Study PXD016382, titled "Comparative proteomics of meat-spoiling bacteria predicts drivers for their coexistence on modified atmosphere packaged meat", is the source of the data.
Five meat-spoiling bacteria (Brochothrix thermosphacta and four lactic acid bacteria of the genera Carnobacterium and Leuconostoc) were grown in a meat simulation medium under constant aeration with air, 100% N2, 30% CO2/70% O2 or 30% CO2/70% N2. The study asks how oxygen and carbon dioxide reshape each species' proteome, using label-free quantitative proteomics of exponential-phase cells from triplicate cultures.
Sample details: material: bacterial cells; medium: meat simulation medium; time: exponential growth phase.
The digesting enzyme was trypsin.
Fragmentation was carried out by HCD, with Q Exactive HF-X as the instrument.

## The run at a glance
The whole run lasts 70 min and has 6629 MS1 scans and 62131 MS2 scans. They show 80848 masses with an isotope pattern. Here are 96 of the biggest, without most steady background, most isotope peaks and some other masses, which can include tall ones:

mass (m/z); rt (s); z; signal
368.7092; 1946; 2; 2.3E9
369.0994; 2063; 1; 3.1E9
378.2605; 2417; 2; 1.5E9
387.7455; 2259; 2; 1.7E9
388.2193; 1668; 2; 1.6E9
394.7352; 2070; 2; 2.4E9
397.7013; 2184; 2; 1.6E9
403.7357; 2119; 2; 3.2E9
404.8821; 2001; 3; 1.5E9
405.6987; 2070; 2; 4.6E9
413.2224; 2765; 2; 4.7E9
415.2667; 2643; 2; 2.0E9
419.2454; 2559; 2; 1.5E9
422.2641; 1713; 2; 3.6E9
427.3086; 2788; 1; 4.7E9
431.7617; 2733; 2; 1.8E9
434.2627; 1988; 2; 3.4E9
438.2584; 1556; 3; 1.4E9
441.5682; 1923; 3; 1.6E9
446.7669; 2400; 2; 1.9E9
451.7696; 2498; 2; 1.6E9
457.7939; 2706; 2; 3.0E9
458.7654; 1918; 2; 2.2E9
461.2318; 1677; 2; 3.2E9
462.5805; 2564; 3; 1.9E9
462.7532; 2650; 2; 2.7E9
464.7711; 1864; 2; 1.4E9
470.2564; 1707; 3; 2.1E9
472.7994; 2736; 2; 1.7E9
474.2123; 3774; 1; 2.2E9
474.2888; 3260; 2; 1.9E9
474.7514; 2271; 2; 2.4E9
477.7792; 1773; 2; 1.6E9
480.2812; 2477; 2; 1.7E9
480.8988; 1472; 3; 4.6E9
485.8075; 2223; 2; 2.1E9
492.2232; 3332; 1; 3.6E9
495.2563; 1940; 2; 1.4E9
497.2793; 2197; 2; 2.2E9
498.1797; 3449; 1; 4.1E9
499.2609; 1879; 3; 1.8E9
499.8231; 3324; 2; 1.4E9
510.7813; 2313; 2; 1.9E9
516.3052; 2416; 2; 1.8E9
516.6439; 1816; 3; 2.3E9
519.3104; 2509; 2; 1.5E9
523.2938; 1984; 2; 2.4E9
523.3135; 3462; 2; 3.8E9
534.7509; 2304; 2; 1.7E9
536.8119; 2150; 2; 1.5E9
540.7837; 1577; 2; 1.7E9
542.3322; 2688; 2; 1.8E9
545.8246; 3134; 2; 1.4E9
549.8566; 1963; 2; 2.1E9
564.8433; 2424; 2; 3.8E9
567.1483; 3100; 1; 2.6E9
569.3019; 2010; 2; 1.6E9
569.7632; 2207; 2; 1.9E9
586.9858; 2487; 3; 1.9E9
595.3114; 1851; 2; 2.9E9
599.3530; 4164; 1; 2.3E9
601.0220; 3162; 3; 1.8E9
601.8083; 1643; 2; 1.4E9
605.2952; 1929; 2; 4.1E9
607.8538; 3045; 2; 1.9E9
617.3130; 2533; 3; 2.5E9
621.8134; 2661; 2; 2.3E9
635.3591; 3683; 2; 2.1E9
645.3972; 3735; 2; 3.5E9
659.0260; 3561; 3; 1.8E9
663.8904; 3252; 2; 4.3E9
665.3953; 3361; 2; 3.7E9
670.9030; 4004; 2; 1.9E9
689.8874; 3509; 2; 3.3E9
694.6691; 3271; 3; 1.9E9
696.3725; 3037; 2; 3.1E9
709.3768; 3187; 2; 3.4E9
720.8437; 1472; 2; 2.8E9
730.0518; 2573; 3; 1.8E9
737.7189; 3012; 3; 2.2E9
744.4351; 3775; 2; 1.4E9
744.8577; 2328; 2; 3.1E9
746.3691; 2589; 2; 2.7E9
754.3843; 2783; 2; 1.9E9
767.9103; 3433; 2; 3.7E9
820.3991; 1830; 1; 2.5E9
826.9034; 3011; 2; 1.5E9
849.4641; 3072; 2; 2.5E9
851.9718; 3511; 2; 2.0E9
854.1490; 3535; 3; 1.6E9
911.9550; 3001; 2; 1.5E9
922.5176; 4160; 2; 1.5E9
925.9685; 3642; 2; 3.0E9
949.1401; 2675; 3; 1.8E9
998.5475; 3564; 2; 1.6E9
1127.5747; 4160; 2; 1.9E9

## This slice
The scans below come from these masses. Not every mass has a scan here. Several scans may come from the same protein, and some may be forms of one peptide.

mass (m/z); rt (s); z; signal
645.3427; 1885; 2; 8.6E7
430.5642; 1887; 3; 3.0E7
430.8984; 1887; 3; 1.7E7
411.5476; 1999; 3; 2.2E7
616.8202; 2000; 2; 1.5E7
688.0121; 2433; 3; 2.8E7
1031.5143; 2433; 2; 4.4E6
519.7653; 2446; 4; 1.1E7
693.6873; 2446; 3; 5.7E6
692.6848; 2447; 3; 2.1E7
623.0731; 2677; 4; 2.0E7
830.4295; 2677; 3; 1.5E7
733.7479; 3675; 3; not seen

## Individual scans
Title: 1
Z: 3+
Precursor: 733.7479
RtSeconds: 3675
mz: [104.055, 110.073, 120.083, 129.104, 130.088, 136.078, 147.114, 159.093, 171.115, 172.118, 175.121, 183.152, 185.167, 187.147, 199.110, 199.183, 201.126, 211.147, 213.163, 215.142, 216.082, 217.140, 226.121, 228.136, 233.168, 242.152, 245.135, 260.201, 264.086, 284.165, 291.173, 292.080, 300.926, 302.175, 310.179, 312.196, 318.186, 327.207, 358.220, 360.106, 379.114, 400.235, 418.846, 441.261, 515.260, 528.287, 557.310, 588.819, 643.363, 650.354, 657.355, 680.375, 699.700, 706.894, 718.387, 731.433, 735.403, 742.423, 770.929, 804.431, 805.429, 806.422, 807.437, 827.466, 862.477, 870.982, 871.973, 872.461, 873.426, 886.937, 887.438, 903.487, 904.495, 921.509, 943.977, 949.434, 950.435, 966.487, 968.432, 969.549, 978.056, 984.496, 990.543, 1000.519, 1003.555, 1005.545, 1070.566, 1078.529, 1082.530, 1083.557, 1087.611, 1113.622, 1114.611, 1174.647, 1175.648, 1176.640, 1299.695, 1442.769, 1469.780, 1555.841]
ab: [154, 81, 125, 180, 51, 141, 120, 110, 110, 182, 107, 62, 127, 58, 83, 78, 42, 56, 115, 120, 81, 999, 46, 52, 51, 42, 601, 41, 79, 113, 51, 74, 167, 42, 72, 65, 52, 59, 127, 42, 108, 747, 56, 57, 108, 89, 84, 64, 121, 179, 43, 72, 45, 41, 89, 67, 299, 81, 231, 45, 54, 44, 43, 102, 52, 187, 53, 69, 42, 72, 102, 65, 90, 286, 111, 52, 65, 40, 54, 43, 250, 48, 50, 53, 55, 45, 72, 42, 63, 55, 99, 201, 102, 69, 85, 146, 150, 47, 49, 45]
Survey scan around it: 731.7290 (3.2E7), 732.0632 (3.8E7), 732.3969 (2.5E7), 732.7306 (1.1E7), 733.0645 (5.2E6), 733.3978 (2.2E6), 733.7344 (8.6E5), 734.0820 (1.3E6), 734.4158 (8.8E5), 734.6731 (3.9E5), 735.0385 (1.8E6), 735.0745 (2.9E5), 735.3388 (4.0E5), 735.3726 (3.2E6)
Interpretation: MIITSLAGLWGSNLVKDPQR
Est. probability: 99%
Source protein: CAP-Gly protein (RAK27_13375, A0AAW9K871)
Matched peaks: 104.055 imm. M, 159.093 imm. W, 171.115 internal GL, 175.121 y1+, 185.167 internal LV-CO, 187.147 internal IT-CO, 201.126 internal SL, 213.163 internal LV, 215.142 internal IT, 217.140 a2+, 226.121 internal PQ, 228.136 internal NL, 242.152 internal LAG, 245.135 b2+, 284.165 internal ITS-H2O, 302.175 internal ITS, 327.207 internal NLV, 358.220 b3+, 400.235 y3+, 441.261 b4-H2O+, 515.260 y4+, 528.287 b5-H2O+, 557.310 y10++, 643.363 y5+, 650.354 y11++, 706.894 y12++, 735.403 y13++, 742.423 y6+, 770.929 y14++, 827.466 y15++, 862.477 y16-NH3++, 870.982 y16++, 921.509 y17++, 969.549 y8+, 978.056 y18++, 1113.622 y10+, 1299.695 y11+

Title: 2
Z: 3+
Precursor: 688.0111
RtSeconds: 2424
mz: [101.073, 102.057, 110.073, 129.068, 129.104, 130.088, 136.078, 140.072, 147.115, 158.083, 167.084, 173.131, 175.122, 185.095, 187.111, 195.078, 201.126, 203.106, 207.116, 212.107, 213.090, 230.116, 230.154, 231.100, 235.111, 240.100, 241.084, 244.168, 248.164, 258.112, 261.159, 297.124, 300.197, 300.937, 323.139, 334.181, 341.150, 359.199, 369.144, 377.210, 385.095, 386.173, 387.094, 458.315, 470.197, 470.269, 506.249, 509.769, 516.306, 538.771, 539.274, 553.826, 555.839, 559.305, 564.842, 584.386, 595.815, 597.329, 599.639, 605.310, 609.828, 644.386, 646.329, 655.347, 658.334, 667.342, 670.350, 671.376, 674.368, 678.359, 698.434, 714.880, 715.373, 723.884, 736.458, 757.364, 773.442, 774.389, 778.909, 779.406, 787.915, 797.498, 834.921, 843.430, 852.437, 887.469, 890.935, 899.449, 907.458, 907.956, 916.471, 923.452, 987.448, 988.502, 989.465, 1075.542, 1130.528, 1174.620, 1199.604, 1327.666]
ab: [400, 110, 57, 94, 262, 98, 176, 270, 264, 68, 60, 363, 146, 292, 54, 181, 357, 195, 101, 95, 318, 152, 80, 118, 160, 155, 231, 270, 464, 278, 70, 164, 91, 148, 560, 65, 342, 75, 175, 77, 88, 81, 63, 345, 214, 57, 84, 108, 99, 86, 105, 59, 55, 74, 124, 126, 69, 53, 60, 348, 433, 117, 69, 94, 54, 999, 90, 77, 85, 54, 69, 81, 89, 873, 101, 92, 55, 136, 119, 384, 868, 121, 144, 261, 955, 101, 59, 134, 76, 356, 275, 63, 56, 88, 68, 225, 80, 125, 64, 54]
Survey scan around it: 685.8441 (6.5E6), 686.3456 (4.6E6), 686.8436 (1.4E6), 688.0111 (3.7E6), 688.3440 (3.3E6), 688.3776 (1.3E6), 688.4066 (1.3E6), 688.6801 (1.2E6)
Interpretation: ETQEQIDTVRENLEETK
Est. probability: 99%
Source protein: CAP-Gly protein (RAK27_13375, A0AAW9K871)
Matched peaks: 101.073 imm. Q, 102.057 a1+, 129.104 y1-H2O+, 130.088 y1-NH3+, 147.115 y1+, 203.106 a2+, 212.107 internal TQ-H2O, 213.090 b2-H2O+, 230.116 internal TQ, 230.154 y2-H2O+, 231.100 b2+, 240.100 internal QE-H2O, 248.164 y2+, 258.112 internal QE, 341.150 b3-H2O+, 359.199 y3-H2O+, 377.210 y3+, 386.173 internal QEQ, 470.197 b4-H2O+, 506.249 y4+, 509.769 y8++, 559.305 y9++, 609.828 y10++, 658.334 y11-H2O++, 667.342 y11++, 714.880 y12-H2O++, 715.373 y6-H2O+, 723.884 y12++, 778.909 y13-H2O++, 779.406 y13-NH3++, 787.915 y13++, 843.430 y14-H2O++, 852.437 y14++, 907.458 y15-H2O++, 907.956 y15-NH3++, 916.471 y15++
Likely also present: SIVSTIQQEQNK [z=2] - 201.126 b2+, 261.159 y2+, 300.197 b3+, 774.389 y6+, 887.469 y7+, 1174.620 y10+

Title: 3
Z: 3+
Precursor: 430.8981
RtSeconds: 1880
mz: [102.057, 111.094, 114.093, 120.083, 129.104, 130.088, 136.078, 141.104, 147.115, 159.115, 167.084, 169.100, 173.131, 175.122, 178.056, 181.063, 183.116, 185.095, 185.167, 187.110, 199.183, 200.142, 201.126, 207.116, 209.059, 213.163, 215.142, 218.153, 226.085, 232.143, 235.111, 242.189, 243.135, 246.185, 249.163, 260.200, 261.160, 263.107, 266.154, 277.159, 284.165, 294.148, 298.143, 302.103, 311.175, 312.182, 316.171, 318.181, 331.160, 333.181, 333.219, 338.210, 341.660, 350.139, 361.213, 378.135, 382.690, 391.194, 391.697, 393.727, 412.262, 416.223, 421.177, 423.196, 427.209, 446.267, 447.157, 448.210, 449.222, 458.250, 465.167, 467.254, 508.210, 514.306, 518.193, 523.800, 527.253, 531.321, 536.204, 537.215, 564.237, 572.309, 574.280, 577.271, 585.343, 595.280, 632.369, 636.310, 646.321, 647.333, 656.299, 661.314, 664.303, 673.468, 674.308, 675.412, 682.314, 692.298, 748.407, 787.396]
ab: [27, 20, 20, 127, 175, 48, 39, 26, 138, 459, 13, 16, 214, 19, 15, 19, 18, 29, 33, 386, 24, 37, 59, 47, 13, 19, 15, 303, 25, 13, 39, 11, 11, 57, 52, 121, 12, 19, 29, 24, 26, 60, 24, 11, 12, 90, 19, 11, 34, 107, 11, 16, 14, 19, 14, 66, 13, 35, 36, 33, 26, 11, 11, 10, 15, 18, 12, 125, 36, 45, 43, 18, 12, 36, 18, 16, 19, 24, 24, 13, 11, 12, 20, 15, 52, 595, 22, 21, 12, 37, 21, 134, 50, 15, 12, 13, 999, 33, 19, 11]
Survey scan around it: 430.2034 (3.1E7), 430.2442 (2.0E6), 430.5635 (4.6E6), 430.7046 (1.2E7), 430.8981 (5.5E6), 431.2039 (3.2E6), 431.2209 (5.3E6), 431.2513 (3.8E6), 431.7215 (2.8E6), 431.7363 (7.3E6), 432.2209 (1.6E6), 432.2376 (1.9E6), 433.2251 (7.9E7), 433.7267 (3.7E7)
Interpretation: ENLEETKADLK selected as M+1
Est. probability: 80%
Also possible: other 20%
Source protein: CAP-Gly protein (RAK27_13375, A0AAW9K871), if the peptide is right
Matched peaks: 102.057 a1+, 129.104 y1-H2O+, 130.088 y1-NH3+, 147.115 y1+, 226.085 b2-H2O+, 242.189 y2-H2O+, 260.200 y2+, 338.210 y6++, 393.727 y7-H2O++, 446.267 y4+, 449.222 b8-H2O++, 458.250 y8-H2O++, 467.254 y8++, 523.800 y9++, 572.309 y10-NH3++, 675.412 y6+

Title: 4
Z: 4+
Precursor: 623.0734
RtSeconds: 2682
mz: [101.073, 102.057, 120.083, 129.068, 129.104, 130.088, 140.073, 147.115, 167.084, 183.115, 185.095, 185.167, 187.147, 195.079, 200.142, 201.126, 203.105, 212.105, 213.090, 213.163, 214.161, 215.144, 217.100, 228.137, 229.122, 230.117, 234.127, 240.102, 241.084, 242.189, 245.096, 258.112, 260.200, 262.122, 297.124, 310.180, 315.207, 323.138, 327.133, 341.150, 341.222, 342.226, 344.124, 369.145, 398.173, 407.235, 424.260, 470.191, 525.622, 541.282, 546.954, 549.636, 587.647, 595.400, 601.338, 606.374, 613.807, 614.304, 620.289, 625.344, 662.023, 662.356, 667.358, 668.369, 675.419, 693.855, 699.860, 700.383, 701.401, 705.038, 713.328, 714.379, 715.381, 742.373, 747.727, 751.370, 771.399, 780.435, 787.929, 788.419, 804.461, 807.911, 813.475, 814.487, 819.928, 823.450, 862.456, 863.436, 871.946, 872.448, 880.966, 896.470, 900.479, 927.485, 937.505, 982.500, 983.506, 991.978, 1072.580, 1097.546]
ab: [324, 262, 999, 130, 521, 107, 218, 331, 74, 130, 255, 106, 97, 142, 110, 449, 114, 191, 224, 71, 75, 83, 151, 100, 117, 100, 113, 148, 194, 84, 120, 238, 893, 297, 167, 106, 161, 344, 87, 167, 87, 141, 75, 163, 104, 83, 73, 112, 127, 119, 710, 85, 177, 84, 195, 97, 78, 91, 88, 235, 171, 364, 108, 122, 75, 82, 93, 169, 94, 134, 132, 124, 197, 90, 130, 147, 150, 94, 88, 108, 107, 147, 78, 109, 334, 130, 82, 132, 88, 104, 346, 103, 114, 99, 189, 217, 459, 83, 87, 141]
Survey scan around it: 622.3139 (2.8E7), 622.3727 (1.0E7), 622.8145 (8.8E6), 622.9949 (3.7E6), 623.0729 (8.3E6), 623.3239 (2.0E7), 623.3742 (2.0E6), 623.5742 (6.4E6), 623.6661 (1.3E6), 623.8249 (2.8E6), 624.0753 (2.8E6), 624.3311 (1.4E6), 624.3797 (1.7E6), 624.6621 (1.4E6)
Against scan 2, the neutral mass is about 427.25 Da heavier. The peaks in common include that scan's y1+. Moved by the same mass, divided by the ion's charge: that scan's y2+ to 675.419 (y6+ here), y3+ to 804.461 (y7+ here), y10++ to 823.450 (y14++ here), y11++ to 880.966 (y15++ here), y12++ to 937.505 (y16++ here).
Interpretation: ETQEQIDTVRENLEETKADLK
Est. probability: 90%
Source protein: CAP-Gly protein (RAK27_13375, A0AAW9K871)
Matched peaks: 101.073 imm. Q, 102.057 a1+, 129.104 y1-H2O+, 130.088 y1-NH3+, 147.115 y1+, 203.105 a2+, 213.090 b2-H2O+, 242.189 y2-H2O+, 260.200 y2+, 341.150 b3-H2O+, 470.191 b4-H2O+, 587.647 y15+++, 625.344 y16+++, 675.419 y6+, 714.379 y12-H2O++, 804.461 y7+, 823.450 y14++, 872.448 y15-NH3++, 880.966 y15++, 937.505 y16++

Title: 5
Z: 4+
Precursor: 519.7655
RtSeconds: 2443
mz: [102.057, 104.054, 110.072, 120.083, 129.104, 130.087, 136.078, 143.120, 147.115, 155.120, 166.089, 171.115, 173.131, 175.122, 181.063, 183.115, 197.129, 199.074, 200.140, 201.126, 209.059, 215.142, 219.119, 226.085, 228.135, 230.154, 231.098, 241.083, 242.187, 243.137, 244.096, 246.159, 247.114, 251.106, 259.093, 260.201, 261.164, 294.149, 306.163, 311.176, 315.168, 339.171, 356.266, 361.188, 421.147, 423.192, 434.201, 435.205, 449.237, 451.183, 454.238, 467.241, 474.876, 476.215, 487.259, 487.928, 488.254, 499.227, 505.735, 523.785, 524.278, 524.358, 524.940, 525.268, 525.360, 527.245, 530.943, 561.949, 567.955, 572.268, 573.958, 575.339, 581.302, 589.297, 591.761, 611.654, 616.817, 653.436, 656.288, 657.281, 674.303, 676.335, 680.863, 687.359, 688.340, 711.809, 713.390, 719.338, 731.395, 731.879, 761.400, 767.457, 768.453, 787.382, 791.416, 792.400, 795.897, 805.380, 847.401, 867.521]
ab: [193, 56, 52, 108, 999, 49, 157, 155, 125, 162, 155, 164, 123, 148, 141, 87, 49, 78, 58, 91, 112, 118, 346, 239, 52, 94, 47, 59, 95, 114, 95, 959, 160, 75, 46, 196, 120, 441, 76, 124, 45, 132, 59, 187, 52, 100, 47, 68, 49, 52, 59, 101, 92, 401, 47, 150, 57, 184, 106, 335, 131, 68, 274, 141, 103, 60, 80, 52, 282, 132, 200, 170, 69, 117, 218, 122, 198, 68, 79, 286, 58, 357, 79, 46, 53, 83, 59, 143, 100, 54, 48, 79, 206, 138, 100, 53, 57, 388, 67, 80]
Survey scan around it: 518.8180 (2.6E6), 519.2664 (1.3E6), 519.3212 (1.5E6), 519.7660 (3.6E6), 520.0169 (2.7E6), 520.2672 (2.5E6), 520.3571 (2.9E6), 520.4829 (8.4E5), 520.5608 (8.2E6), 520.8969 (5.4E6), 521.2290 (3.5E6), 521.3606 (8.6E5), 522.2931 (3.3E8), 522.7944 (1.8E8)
Interpretation: ENLEETKADLKESIDDAR
Est. probability: 99%
Source protein: CAP-Gly protein (RAK27_13375, A0AAW9K871)
Matched peaks: 102.057 a1+, 175.122 y1+, 226.085 b2-H2O+, 244.096 b2+, 246.159 y2+, 315.168 internal KAD, 339.171 b3-H2O+, 361.188 y3+, 467.241 y8++, 476.215 y4+, 487.928 y13+++, 523.785 y9++, 530.943 y14+++, 572.268 y5-NH3+, 573.958 y15+++, 581.302 y10++, 589.297 y5+, 611.654 y16+++, 616.817 y11++, 676.335 y6+, 680.863 y12++, 731.395 y13++, 792.400 b14-NH3++, 805.380 y7+

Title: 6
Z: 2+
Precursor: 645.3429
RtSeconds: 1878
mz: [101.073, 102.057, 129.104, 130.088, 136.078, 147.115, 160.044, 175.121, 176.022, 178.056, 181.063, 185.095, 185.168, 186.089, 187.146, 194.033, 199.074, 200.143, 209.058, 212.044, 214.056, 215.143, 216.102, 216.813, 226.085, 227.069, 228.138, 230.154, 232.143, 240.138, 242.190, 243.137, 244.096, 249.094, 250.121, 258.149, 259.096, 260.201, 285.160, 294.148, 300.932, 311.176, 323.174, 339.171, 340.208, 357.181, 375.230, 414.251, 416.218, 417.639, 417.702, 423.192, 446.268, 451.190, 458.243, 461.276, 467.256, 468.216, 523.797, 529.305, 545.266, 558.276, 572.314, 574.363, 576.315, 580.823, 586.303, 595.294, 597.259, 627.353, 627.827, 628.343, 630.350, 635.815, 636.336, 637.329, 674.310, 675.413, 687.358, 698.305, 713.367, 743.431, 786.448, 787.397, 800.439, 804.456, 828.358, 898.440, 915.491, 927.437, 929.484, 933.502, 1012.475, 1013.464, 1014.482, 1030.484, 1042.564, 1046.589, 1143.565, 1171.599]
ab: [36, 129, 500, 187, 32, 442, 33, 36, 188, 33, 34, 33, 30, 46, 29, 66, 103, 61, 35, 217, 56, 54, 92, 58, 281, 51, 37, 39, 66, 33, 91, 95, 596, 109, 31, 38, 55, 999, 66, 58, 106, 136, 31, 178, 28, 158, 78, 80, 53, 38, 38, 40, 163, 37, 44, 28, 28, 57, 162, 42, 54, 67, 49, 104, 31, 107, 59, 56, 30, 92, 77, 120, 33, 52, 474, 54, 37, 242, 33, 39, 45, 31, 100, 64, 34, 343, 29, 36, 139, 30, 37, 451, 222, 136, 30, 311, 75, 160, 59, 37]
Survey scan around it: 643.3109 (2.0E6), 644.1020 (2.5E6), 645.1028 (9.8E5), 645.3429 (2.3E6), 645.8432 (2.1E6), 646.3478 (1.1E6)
Relative to scan 4, this peptide measures about 1199.59 Da lighter. Recurring here: that scan's y1+, y2+, y6+ and y7+.
Interpretation: ENLEETKADLK
Est. probability: 99%
Source protein: CAP-Gly protein (RAK27_13375, A0AAW9K871)
Matched peaks: 102.057 a1+, 129.104 y1-H2O+, 130.088 y1-NH3+, 147.115 y1+, 200.143 internal KA, 215.143 internal LE-CO, 216.102 a2+, 226.085 b2-H2O+, 227.069 b2-NH3+, 228.138 internal NL, 230.154 internal TK, 242.190 y2-H2O+, 243.137 internal LE, 244.096 b2+, 259.096 internal EE, 260.201 y2+, 339.171 b3-H2O+, 357.181 b3+, 375.230 y3+, 416.218 internal TKAD, 446.268 y4+, 467.256 y8++, 468.216 b4-H2O+, 523.797 y9++, 574.363 y5+, 580.823 y10++, 597.259 b5-H2O+, 636.336 parent-H2O++, 675.413 y6+, 698.305 b6-H2O+, 786.448 y7-H2O+, 804.456 y7+, 915.491 y8-H2O+, 933.502 y8+, 1012.475 b9-H2O+, 1013.464 b9-NH3+, 1030.484 b9+, 1046.589 y9+, 1143.565 b10+

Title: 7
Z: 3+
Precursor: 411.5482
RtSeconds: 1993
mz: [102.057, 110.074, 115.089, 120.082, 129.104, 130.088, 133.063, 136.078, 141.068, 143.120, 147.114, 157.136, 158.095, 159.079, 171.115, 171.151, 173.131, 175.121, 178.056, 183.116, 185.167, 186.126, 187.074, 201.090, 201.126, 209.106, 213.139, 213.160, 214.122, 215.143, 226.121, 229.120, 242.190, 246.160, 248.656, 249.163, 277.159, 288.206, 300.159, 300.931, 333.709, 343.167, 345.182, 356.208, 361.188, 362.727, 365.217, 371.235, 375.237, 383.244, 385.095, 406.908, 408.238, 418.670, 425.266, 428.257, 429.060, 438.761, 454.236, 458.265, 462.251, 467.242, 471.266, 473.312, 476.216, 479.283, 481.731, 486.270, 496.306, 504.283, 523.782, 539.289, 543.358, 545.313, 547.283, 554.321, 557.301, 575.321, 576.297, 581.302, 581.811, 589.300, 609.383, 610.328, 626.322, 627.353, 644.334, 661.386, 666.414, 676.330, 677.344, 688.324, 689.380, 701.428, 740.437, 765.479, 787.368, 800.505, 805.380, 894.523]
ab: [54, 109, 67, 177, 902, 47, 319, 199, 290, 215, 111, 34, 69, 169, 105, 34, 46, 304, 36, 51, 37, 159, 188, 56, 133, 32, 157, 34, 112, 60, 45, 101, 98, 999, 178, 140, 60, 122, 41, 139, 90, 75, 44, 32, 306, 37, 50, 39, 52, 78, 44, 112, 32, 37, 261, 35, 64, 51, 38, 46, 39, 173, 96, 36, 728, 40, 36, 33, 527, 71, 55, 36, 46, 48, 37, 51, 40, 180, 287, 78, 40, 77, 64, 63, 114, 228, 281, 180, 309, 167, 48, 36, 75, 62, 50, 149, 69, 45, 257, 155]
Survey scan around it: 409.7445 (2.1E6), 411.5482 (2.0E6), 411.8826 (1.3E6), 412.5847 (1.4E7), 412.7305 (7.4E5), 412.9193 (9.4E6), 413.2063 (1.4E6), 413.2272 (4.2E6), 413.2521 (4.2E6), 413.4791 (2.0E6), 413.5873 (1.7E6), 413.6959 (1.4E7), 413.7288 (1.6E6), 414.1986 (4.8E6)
Against scan 5, this peptide measures about 843.41 Da lighter. The peaks in common include scan 5's y3+, y4+, y5+, y6+, y7+, y8++, y9++ and y10++.
Interpretation: ADLKESIDDAR
Est. probability: 99%
Source protein: CAP-Gly protein (RAK27_13375, A0AAW9K871)
Matched peaks: 102.057 imm. E, 158.095 y1-NH3+, 159.079 a2+, 175.121 y1+, 187.074 b2+, 246.160 y2+, 300.159 b3+, 345.182 internal KES, 361.188 y3+, 371.235 internal LKE, 428.257 b4+, 458.265 internal LKES, 467.242 y8++, 476.216 y4+, 523.782 y9++, 539.289 b5-H2O+, 557.301 b5+, 581.302 y10++, 589.300 y5+, 626.322 b6-H2O+, 644.334 b6+, 676.330 y6+, 787.368 y7-H2O+, 805.380 y7+

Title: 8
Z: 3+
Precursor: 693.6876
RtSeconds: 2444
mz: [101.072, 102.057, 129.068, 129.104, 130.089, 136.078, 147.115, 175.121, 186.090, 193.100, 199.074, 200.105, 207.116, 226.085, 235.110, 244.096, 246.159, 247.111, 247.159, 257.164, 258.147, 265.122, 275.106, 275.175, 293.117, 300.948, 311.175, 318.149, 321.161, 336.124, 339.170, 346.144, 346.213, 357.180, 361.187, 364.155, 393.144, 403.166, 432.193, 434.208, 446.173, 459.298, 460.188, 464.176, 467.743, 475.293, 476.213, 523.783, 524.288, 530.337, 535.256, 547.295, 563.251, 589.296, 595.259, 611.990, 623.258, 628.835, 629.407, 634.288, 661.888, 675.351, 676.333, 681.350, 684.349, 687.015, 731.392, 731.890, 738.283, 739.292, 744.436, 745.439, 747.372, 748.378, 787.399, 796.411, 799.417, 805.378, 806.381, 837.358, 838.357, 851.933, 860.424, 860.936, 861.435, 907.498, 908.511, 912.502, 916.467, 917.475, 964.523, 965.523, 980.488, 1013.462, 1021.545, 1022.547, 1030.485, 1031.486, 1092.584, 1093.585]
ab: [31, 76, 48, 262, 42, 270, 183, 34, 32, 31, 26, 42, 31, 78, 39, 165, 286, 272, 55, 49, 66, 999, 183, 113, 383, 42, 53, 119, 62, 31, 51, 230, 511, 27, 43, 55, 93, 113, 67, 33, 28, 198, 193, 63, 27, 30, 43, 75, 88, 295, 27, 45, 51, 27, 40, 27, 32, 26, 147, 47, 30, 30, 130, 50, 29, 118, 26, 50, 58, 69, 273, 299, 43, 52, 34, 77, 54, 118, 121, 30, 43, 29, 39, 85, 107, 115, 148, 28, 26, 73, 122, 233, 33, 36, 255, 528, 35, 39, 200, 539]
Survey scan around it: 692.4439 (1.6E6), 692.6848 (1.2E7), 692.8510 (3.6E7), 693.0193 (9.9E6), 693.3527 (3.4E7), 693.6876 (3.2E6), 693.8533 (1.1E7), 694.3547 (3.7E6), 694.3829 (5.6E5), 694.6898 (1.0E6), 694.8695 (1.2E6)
Interpretation: ENLEETKADLKESIDDAR selected as M+3
Est. probability: 90%
Source protein: CAP-Gly protein (RAK27_13375, A0AAW9K871)
Matched peaks: 102.057 a1+, 175.121 y1+, 226.085 b2-H2O+, 244.096 b2+, 246.159 y2+, 339.170 b3-H2O+, 357.180 b3+, 361.187 y3+, 476.213 y4+, 523.783 y9++, 524.288 y9++ isotope, 589.296 y5+, 676.333 y6+, 687.015 parent-NH3+++, 731.392 y13++, 731.890 y13++ isotope, 787.399 y14-NH3++, 805.378 y7+, 806.381 y7+ isotope, 860.424 y15++, 1013.462 b9-NH3+, 1030.485 b9+, 1031.486 b9+ isotope

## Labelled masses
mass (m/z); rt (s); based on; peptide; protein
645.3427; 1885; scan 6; ENLEETKADLK; CAP-Gly protein (A0AAW9K871)
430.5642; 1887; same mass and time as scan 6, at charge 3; ENLEETKADLK; CAP-Gly protein (A0AAW9K871)
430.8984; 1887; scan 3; ENLEETKADLK selected as M+1 (uncertain); CAP-Gly protein (A0AAW9K871), if the peptide is right
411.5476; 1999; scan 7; ADLKESIDDAR; CAP-Gly protein (A0AAW9K871)
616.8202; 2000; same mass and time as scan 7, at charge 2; ADLKESIDDAR; CAP-Gly protein (A0AAW9K871)
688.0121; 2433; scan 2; ETQEQIDTVRENLEETK; CAP-Gly protein (A0AAW9K871)
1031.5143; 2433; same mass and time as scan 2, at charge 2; ETQEQIDTVRENLEETK; CAP-Gly protein (A0AAW9K871)
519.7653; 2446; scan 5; ENLEETKADLKESIDDAR; CAP-Gly protein (A0AAW9K871)
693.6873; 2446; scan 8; ENLEETKADLKESIDDAR selected as M+3; CAP-Gly protein (A0AAW9K871)
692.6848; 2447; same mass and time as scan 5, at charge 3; ENLEETKADLKESIDDAR; CAP-Gly protein (A0AAW9K871)
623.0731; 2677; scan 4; ETQEQIDTVRENLEETKADLK; CAP-Gly protein (A0AAW9K871)
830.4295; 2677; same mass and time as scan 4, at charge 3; ETQEQIDTVRENLEETKADLK; CAP-Gly protein (A0AAW9K871)
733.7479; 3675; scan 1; MIITSLAGLWGSNLVKDPQR; CAP-Gly protein (A0AAW9K871)

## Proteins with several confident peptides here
- Scans 1, 2, 4, 5, 6, 7 and 8: 6 peptides of CAP-Gly protein (RAK27_13375, A0AAW9K871). These scans cover residues 274-301 and 326-345 of its 349 residues. Scan 3 may belong here too.